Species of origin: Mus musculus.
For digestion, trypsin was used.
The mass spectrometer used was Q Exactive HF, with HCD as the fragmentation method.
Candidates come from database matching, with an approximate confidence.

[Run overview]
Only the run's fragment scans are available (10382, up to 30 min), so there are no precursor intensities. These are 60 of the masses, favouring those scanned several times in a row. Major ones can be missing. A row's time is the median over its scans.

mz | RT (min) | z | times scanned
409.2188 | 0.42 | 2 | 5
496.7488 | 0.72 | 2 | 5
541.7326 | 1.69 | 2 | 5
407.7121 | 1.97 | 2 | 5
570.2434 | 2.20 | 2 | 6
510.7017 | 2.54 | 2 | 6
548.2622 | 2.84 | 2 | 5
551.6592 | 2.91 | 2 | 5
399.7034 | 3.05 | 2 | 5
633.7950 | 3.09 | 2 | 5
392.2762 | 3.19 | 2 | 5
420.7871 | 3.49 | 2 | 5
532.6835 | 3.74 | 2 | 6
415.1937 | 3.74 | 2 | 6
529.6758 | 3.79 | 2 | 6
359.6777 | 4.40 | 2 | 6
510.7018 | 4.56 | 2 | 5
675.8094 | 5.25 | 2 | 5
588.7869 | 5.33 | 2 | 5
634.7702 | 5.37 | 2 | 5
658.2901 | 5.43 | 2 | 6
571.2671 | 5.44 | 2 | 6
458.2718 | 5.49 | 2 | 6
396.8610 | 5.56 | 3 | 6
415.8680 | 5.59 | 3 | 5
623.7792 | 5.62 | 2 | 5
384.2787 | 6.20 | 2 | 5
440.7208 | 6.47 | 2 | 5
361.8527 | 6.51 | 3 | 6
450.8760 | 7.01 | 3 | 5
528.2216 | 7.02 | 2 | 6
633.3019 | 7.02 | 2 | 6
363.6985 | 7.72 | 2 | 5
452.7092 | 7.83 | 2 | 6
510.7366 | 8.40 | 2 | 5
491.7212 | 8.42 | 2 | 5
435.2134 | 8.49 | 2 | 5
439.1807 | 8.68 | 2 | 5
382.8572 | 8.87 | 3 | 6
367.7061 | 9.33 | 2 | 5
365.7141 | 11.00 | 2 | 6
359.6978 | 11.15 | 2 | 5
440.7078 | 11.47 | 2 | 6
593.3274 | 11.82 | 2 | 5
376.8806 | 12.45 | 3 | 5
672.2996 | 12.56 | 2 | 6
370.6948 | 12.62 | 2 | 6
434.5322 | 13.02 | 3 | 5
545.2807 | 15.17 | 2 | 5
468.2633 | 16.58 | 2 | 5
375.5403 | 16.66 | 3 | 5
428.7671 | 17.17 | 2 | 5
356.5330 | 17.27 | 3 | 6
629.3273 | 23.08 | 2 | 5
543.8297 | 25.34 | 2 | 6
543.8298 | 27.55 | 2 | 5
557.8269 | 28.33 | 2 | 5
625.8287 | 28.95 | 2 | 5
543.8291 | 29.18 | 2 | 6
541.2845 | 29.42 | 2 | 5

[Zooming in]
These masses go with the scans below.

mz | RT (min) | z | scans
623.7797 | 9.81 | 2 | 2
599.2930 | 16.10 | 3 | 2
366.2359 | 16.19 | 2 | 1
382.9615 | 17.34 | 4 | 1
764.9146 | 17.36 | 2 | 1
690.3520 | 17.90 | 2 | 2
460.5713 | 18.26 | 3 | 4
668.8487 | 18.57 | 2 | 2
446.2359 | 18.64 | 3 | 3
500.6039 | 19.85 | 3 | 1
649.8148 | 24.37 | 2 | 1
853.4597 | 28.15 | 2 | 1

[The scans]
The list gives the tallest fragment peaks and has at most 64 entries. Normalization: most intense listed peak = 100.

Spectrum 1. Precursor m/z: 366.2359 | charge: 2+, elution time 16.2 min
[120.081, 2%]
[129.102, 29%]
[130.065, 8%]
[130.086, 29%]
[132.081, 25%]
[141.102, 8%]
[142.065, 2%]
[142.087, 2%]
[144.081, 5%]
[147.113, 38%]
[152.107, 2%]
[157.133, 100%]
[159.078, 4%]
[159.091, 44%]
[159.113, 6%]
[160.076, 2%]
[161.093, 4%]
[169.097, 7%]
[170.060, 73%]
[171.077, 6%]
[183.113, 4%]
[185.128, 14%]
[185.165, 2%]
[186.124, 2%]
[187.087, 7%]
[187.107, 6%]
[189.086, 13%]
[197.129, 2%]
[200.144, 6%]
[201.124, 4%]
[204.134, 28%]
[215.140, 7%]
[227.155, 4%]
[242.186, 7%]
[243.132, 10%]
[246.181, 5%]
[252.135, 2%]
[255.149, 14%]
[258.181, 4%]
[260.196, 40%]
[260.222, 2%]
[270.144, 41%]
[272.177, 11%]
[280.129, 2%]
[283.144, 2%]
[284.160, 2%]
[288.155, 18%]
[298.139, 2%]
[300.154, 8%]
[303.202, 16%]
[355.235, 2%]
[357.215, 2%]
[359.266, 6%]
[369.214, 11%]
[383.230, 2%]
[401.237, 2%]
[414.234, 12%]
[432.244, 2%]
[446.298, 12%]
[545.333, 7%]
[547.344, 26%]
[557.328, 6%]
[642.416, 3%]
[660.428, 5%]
Marked peaks: y1 +K 147.113, y2 +L 260.196, y3 +V 359.266, y4 +S 446.298, y5 +T 547.344, y6 +L 660.428, b2 +AL 185.128, y1-H2O 129.102, y1-NH3 130.086, y2-H2O 242.186, y4-NH3++ 215.140, y6-H2O 642.416, a2 157.133, a3 258.181, int. TSV-H2O 270.144, int. TSV 288.155, int. LTSV 401.237
Possible sequences: {"ALTSVLK": 0.99}

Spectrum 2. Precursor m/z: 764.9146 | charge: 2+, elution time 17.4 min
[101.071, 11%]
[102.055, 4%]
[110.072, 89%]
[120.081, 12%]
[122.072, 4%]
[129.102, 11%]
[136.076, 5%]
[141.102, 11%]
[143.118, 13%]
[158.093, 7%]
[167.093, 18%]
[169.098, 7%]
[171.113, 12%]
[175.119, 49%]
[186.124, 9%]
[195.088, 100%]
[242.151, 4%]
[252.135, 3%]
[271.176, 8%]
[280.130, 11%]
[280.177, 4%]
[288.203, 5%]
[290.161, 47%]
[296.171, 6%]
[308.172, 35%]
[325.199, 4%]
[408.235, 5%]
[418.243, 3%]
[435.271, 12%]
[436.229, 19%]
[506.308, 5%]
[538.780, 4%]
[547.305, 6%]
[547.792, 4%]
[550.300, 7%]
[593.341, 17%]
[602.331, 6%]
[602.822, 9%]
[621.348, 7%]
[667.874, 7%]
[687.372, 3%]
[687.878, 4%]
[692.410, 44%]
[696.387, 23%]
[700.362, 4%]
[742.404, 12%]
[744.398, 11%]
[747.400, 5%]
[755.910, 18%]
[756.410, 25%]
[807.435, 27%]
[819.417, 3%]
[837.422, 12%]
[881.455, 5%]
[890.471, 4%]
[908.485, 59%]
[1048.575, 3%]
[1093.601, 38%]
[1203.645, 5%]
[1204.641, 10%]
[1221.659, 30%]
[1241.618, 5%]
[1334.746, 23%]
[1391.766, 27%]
Marked peaks: y1 +R 175.119, y2 +L 288.203, y3 +F 435.271, y4 +A 506.308, y5 +S 593.341, y6 +V 692.410, y7 +D 807.435, y8 +T 908.485, y9 +K(+57.02) 1093.601, y9++ 547.305, y10 +Q 1221.659, y11 +L 1334.746, y11++ 667.874, y12 +G 1391.766, y12++ 696.387, b2 +HG 195.088, b3 +L 308.172, b4 +Q 436.229, b5 +K(+57.02) 621.348, b7 +TD 837.422, b11 1241.618, y1-NH3 158.093, y2-NH3 271.176, y3-NH3 418.243, y8-H2O 890.471, y10-H2O 1203.645, y10-NH3 1204.641, y10-H2O++ 602.331, y10-NH3++ 602.822, y12-NH3++ 687.878, b3-H2O 290.161, b7-H2O 819.417, b10-H2O++ 538.780, a2 167.093, a3 280.177, a4 408.235, precursor-H2O++ 755.910, precursor-NH3++ 756.410, int. GL-CO 143.118, int. GL 171.113, int. LQ 242.151, immonium Q 101.071, immonium H 110.072, immonium F 120.081
Possible sequences: {"HGLQK(+57.02)TDVSAFLR": 0.90}

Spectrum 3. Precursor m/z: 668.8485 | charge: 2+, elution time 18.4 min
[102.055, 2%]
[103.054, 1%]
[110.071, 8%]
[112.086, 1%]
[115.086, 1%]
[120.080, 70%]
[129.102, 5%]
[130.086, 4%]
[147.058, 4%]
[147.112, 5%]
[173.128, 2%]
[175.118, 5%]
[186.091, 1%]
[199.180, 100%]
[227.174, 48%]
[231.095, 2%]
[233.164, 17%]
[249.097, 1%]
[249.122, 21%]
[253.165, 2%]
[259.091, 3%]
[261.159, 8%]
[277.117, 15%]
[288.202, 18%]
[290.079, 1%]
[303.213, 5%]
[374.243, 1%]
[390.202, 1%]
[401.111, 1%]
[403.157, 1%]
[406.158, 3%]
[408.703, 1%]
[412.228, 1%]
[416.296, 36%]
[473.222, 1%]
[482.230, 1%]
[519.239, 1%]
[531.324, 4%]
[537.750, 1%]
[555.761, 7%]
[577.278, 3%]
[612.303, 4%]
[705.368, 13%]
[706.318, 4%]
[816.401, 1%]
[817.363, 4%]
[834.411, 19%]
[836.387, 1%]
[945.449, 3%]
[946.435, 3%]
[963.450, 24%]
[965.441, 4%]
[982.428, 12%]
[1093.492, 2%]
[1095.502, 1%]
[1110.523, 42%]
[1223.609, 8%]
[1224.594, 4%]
Marked peaks: y1 +K 147.112, y2 +R 303.213, y3 +L 416.296, y4 +D 531.324, y5 +C(+71.04) 705.368, y6 +E 834.411, y7 +E 963.450, y7++ 482.230, y8 +F 1110.523, y8++ 555.761, y9 +L 1223.609, y9++ 612.303, b2 +IL 227.174, b3 +F 374.243, y1-H2O 129.102, y1-NH3 130.086, y6-H2O 816.401, y6-H2O++ 408.703, y7-H2O 945.449, y7-NH3 946.435, y7-H2O++ 473.222, y8-NH3 1093.492, a2 199.180, int. EE-CO 231.095, int. LF-CO 233.164, int. FE-CO 249.122, int. EE 259.091, int. LF 261.159, int. FE 277.117, int. C(+71.04)D 290.079, int. LFE 390.202, int. FEE 406.158, int. LFEE 519.239, immonium E 102.055, immonium R-NH3 112.086, immonium F 120.080
Possible sequences: {"ILFEEC(+71.04)DLRK": 0.90}

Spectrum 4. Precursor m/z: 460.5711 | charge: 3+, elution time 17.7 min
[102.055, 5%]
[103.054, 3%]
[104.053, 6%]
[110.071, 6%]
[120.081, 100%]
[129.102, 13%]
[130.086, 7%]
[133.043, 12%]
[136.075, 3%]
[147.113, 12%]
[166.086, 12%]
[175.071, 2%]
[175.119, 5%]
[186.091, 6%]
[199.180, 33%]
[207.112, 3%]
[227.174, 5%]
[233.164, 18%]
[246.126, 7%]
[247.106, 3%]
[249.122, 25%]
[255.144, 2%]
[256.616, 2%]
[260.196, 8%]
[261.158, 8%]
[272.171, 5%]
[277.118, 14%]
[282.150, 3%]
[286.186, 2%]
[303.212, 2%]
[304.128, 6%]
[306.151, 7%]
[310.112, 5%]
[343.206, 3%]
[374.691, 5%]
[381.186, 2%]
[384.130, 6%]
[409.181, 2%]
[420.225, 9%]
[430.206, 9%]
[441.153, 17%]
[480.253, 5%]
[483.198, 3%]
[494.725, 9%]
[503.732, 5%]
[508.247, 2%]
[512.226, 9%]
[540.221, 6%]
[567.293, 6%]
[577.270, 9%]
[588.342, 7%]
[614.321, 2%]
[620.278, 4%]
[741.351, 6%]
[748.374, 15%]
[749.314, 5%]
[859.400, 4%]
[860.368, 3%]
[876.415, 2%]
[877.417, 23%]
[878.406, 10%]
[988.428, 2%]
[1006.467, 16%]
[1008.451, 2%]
Against scan 3, the neutral mass is about 43.01 Da heavier. The peaks in common include scan 3's b2, y1 and y2. Shifted by that mass, divided by the ion's charge: that scan's y5 to 748.374, y6 to 877.417, y7 to 1006.467, y7++ to 503.732, y8++ to 577.270.
Marked peaks: y1 +K 147.113, y2 +R 303.212, y4 +D(+57.02)L 588.342, y5 +C(+57.02) 748.374, y5++ 374.691, y6 +E 877.417, y7 +E 1006.467, y7++ 503.732, y8++ +F 577.270, b2 +IL 227.174, y1-H2O 129.102, y1-NH3 130.086, y2-NH3 286.186, y6-H2O 859.400, y6-H2O++ 430.206, y7-H2O++ 494.725, b5-H2O 614.321, a2 199.180, int. LF-CO 233.164, int. FE-CO 249.122, int. LF 261.158, int. FE 277.118, immonium E 102.055, immonium F 120.081, immonium C(cam) 133.043
Possible sequences: {"ILFEEC(+57.02)D(+57.02)LRK": 0.75, "other": 0.25}

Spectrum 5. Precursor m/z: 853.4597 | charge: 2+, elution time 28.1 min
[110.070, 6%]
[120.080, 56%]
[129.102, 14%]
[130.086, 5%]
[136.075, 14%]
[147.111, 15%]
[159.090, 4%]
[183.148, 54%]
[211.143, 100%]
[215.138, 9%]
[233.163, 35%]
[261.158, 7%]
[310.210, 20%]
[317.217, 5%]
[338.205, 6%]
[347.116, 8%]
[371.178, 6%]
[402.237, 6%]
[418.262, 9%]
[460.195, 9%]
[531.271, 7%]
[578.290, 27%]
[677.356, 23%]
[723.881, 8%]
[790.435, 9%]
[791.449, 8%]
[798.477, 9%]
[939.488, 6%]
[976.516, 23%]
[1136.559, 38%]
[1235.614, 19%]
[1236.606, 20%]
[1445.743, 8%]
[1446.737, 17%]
Marked peaks: y1 +K 147.111, y3 +GL 317.217, y4 +T 418.262, y5 +C(+57.02) 578.290, y6 +V 677.356, y7 +I 790.435, y8 +W 976.516, y9 +C(+57.02) 1136.559, y10 +V 1235.614, y12 +PL 1445.743, b2 +FI 261.158, b12 1446.737, y1-H2O 129.102, y1-NH3 130.086, a2 233.163, int. IP-CO 183.148, int. IP 211.143, int. PLV 310.210, int. C(+57.02)W 347.116, int. C(+57.02)WI 460.195, immonium F 120.080, immonium W 159.090
Possible sequences: {"FIPLVC(+57.02)WIVC(+57.02)TGLK": 0.99}

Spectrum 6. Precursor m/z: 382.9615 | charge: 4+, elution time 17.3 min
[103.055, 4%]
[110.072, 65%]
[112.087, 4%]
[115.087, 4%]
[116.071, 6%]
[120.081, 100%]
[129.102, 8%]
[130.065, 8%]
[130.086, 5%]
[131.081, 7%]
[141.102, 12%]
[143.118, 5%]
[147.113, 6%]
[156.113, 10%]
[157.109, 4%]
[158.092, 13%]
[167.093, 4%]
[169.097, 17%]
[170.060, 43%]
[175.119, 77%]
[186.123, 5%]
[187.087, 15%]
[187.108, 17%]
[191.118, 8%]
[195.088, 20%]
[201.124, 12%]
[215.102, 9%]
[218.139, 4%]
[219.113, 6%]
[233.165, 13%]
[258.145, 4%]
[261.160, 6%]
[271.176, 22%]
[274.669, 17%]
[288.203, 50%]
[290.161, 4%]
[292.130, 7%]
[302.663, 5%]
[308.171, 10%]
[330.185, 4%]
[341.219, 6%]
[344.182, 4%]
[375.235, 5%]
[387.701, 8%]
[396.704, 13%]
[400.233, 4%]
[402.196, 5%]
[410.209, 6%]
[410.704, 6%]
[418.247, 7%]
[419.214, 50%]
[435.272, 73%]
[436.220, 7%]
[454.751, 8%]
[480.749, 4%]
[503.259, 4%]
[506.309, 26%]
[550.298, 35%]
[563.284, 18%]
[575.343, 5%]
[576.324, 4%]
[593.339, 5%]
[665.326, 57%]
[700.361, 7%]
The same neutral mass as scan 2, at another charge and at about the same time. Shared peaks include scan 2's b2, b3, y1, y2, y3, y4 and y5.
Marked peaks: y1 +R 175.119, y2 +L 288.203, y3 +F 435.272, y3++ 218.139, y4 +A 506.309, y5 +S 593.339, y8++ +TDV 454.751, b2 +HG 195.088, b3 +L 308.171, b7++ 419.214, y1-H2O 157.109, y1-NH3 158.092, y2-NH3 271.176, y3-NH3 418.247, b3-H2O 290.161, b5-NH3++ 302.663, b7-H2O++ 410.209, b7-NH3++ 410.704, b9-H2O++ 503.259, a2 167.093, int. VS-H2O 169.097, int. VS 187.108, int. AF-CO 191.118, int. DV 215.102, int. AF 219.113, int. FL-CO 233.165, int. VSA 258.145, int. FL 261.160, int. K(+57.02)TD 402.196, immonium H 110.072, immonium R-NH3 112.087, immonium F 120.081
Possible sequences: {"HGLQK(+57.02)TDVSAFLR": 0.50, "HGLQKTD(+57.02)VSAFLR": 0.20, "other": 0.30}
These differ only in where the modification sits.

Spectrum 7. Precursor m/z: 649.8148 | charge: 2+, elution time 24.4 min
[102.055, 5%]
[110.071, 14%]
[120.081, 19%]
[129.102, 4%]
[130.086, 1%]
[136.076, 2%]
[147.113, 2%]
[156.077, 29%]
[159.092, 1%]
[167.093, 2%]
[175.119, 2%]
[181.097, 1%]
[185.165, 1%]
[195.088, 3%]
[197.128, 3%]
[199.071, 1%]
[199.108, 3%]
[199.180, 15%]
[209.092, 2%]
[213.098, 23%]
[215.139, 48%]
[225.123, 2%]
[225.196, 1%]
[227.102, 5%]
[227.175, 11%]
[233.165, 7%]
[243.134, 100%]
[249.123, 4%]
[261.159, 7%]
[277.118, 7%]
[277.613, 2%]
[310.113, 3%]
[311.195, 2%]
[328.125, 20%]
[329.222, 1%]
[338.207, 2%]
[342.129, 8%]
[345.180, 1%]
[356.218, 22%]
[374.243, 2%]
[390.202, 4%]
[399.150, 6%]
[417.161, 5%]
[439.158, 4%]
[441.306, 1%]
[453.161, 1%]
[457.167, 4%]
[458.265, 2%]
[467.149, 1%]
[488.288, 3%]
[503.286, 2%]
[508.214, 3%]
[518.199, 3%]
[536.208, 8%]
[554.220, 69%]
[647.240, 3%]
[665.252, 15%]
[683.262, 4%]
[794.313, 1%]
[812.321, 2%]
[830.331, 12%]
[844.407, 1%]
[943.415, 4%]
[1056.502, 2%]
Marked peaks: y1 +H 156.077, y2 +G 213.098, y3 +D 328.125, y4 +E 457.167, y5 +P 554.220, y5++ 277.613, y6 +E 683.262, y7 +F 830.331, y8 +L 943.415, y9 +L 1056.502, b2 +LE 243.134, b3 +L 356.218, y2-H2O 195.088, y3-H2O 310.113, y4-H2O 439.158, y5-H2O 536.208, y6-H2O 665.252, y7-H2O 812.321, b2-H2O 225.123, b3-H2O 338.207, a2 215.139, int. EP-CO 199.108, int. LL-CO 199.180, int. EP-H2O 209.092, int. EP 227.102, int. LL 227.175, int. LF-CO 233.165, int. FE-CO 249.123, int. LF 261.159, int. FE 277.118, int. PED 342.129, int. LLF 374.243, int. LFE 390.202, int. PEDG 399.150, int. ELLF 503.286, immonium E 102.055, immonium H 110.071, immonium F 120.081
Possible sequences: {"LELLFEPEDGH": 0.99}

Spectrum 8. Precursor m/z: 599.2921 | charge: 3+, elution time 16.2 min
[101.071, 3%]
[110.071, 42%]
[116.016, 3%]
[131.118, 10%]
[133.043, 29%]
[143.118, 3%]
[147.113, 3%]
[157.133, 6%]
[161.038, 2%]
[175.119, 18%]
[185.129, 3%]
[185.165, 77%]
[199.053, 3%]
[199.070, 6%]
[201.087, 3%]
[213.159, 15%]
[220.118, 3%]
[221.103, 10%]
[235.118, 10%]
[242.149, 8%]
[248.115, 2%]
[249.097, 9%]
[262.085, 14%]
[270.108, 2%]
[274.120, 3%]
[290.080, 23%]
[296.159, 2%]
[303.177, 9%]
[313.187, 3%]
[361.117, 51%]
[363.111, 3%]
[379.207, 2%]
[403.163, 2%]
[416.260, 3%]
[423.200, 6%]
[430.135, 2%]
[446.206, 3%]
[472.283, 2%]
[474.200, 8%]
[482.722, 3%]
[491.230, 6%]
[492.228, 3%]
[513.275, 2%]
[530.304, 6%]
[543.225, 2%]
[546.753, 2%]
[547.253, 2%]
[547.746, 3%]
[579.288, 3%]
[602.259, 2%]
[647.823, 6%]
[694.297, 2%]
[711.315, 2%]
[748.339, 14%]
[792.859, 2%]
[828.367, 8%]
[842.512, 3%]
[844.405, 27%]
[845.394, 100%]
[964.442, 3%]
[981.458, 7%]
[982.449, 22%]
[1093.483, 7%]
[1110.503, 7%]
Marked peaks: y1 +R 175.119, y2 +Q 303.177, y3 +I 416.260, y6 +GC(+57.02)N(+0.98) 748.339, y7 +P 845.394, y7++ 423.200, y8 +H 982.449, y9 +Q 1110.503, y11++ +AL 647.823, b2 +VL 213.159, y4-H2O 513.275, y7-NH3 828.367, y9-NH3 1093.483, a2 185.165, int. AL-CO 157.133, int. AL 185.129, int. EA 201.087, int. HP 235.118, int. LQ 242.149, int. C(+57.02)E-CO 262.085, int. LC(+57.02) 274.120, int. C(+57.02)E 290.080, int. ALQ 313.187, int. C(+57.02)EA 361.117, int. LQH 379.207, int. LC(+57.02)E 403.163, int. PGC(+57.02)N(+0.98) 430.135, int. LC(+57.02)EA 474.200, int. PGC(+57.02)N(+0.98)I 543.225, immonium Q 101.071, immonium H 110.071, immonium C(cam) 133.043
Possible sequences: {"VLC(+57.02)EALQHPGC(+57.02)N(+0.98)IQR": 0.30, "other": 0.70}

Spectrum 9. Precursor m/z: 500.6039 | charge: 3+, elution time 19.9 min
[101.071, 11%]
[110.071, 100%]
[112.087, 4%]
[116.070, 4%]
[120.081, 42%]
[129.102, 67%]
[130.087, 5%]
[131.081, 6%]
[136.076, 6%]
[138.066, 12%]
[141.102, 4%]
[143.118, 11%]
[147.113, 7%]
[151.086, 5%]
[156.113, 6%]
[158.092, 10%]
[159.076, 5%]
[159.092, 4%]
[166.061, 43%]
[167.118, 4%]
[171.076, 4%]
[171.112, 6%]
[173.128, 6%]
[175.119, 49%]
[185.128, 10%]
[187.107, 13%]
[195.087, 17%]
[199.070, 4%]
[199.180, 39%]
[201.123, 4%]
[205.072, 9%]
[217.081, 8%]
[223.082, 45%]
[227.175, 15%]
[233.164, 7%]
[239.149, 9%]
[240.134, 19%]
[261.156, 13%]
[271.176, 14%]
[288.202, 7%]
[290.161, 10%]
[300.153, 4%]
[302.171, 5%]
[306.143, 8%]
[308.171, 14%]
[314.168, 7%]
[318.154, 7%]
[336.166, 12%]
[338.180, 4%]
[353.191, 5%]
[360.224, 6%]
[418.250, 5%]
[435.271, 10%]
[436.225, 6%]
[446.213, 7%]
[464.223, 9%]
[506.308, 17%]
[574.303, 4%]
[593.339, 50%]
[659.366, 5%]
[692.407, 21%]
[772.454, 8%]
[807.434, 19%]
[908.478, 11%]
Relative to scan 2, the neutral mass is about 29.02 Da lighter. The peaks in common include scan 2's y1, y2, y3, y4, y5, y6, y7 and y8. Shifted by that mass: scan 2's b2 to 166.061 (b1 here).
Marked peaks: y1 +R 175.119, y2 +L 288.202, y3 +F 435.271, y4 +A 506.308, y5 +S 593.339, y6 +V 692.407, y7 +D 807.434, y8 +T 908.478, b1 +(+27.99)-H 166.061, b2 +G 223.082, b3 +L 336.166, b4 +Q 464.223, y1-NH3 158.092, y2-NH3 271.176, y12-NH3++ 659.366, b2-H2O 205.072, b3-H2O 318.154, b4-H2O 446.213, b5-H2O 574.303, b6-H2O++ 338.180, a1 138.066, a2 195.087, a3 308.171, int. SA-CO 131.081, int. GL-CO 143.118, int. SA 159.076, int. GL 171.112, int. VS 187.107, int. TD-H2O 199.070, int. TD 217.081, int. SAF 306.143, immonium Q 101.071, immonium H 110.071, immonium R-NH3 112.087, immonium F 120.081
Possible sequences: {"(+27.99)-HGLQKTDVSAFLR": 0.85, "other": 0.15}

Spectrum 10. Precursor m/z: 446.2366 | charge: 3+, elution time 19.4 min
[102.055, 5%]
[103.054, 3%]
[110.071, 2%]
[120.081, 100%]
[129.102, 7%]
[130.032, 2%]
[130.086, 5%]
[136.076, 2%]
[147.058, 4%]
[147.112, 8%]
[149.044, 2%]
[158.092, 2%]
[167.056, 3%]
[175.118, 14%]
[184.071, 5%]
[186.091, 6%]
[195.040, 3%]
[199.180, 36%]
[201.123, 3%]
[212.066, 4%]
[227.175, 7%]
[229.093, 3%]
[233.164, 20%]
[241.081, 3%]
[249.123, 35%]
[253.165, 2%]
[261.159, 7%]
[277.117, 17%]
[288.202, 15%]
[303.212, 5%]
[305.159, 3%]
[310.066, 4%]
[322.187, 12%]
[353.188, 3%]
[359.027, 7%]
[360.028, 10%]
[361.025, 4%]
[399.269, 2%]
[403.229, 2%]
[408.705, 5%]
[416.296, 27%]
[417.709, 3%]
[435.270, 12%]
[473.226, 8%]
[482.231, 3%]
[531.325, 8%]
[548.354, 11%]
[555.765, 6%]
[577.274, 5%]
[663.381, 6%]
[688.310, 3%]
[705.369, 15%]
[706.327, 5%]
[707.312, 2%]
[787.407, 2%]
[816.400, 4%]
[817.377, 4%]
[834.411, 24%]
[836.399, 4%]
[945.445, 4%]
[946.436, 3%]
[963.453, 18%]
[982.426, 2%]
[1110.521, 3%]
Same neutral mass as scan 3, at another charge. Shared peaks include that scan's y3, y4, y5, y6, y7, y7++, y8 and y8++.
Marked peaks: y1 +K 147.112, y2 +R 303.212, y3 +L 416.296, y4 +D 531.325, y5 +C(+71.04) 705.369, y5++ 353.188, y6 +E 834.411, y6++ 417.709, y7 +E 963.453, y7++ 482.231, y8 +F 1110.521, y8++ 555.765, b2 +IL 227.175, y1-H2O 129.102, y1-NH3 130.086, y3-NH3 399.269, y6-H2O 816.400, y6-NH3 817.377, y6-H2O++ 408.705, y7-H2O 945.445, y7-H2O++ 473.226, a2 199.180, int. LF-CO 233.164, int. FE-CO 249.123, int. LF 261.159, int. FE 277.117, immonium E 102.055, immonium F 120.081
Possible sequences: {"ILFEEC(+71.04)DLRK": 0.90}

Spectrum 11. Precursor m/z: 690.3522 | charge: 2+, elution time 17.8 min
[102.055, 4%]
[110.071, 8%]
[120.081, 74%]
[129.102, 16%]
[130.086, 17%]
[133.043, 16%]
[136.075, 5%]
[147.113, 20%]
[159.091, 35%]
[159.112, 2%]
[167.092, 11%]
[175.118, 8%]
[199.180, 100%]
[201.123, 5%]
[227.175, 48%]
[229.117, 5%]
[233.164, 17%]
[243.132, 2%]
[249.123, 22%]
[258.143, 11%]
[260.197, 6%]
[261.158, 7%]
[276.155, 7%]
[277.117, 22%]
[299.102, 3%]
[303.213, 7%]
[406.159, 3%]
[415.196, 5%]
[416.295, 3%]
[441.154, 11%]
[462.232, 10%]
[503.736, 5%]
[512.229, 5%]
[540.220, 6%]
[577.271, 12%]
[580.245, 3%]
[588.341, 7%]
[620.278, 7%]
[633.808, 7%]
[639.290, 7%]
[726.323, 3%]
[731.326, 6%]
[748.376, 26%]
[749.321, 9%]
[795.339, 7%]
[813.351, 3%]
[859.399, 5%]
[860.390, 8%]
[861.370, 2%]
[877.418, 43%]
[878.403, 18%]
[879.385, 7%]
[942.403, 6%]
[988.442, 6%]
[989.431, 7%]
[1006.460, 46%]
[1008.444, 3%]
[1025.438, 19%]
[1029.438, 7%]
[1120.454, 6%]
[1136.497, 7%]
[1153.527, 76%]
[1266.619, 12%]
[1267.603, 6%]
Compared with scan 10, the neutral mass is about 43.00 Da heavier. Shared peaks include scan 10's b2, y1, y2 and y3. Moved by the same mass, divided by the ion's charge: that scan's y5 to 748.376, y6 to 877.418, y7 to 1006.460, y7++ to 503.736, y8 to 1153.527.
Marked peaks: y1 +K 147.113, y2 +R 303.213, y3 +L 416.295, y4 +D(+57.02) 588.341, y5 +C(+57.02) 748.376, y6 +E 877.418, y7 +E 1006.460, y7++ 503.736, y8 +F 1153.527, y8++ 577.271, y9 +L 1266.619, y9++ 633.808, b2 +IL 227.175, y1-H2O 129.102, y1-NH3 130.086, y6-H2O 859.399, y6-NH3 860.390, y7-H2O 988.442, y7-NH3 989.431, y8-NH3 1136.497, a2 199.180, int. LF-CO 233.164, int. FE-CO 249.123, int. LF 261.158, int. FE 277.117, int. FEE 406.159, immonium E 102.055, immonium F 120.081, immonium C(cam) 133.043
Possible sequences: {"ILFEEC(+57.02)D(+57.02)LRK": 0.90}

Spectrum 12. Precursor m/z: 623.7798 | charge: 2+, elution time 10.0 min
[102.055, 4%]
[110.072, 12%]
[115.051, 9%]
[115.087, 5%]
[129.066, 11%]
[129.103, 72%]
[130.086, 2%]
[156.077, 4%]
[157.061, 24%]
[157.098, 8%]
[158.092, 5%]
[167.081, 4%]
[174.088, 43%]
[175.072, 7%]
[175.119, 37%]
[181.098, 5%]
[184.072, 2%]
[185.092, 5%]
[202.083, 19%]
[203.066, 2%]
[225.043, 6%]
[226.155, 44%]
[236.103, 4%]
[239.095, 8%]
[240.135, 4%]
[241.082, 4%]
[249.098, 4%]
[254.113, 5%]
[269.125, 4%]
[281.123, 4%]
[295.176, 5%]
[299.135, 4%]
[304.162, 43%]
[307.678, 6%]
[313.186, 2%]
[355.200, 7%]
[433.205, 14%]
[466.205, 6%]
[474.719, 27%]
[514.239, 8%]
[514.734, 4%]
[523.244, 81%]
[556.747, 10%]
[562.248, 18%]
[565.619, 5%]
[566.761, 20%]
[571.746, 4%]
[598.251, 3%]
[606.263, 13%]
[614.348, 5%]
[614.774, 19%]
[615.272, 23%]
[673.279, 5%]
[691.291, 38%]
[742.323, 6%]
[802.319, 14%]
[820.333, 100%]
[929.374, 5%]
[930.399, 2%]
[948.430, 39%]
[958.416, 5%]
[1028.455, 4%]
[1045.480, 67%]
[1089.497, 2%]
Marked peaks: y1 +R 175.119, y2 +E 304.162, y3 +E 433.205, y4 +E 562.248, y5 +E 691.291, y6 +E 820.333, y7 +K 948.430, y7++ 474.719, y8 +P 1045.480, y8++ 523.244, y9++ +S 566.761, b2 +NS 202.083, b3 +P 299.135, y1-NH3 158.092, y5-H2O 673.279, y6-H2O 802.319, y7-NH3++ 466.205, y8-NH3 1028.455, y8-H2O++ 514.239, y8-NH3++ 514.734, b2-H2O 184.072, b3-H2O 281.123, a2 174.088, precursor-H2O++ 614.774, precursor-NH3++ 615.272, int. SP-CO 157.098, int. SP-H2O 167.081, int. SP 185.092, int. PK 226.155, int. SPK-H2O 295.176, int. SPK 313.186, int. PKE 355.200, int. PKEEEE 742.323, immonium E 102.055
Possible sequences: {"NSPKEEEEER": 0.99}

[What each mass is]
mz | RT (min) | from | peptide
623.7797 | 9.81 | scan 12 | NSPKEEEEER
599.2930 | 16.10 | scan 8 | VLC(+57.02)EALQHPGC(+57.02)N(+0.98)IQR (only a guess)
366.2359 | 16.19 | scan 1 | ALTSVLK
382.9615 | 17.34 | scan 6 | HGLQK(+57.02)TDVSAFLR (uncertain)
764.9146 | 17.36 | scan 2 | HGLQK(+57.02)TDVSAFLR
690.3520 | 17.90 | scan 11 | ILFEEC(+57.02)D(+57.02)LRK
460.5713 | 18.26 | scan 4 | ILFEEC(+57.02)D(+57.02)LRK (uncertain)
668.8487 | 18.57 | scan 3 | ILFEEC(+71.04)DLRK
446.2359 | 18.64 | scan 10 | ILFEEC(+71.04)DLRK
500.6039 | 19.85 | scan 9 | (+27.99)-HGLQKTDVSAFLR
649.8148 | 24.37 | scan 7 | LELLFEPEDGH
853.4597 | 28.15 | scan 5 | FIPLVC(+57.02)WIVC(+57.02)TGLK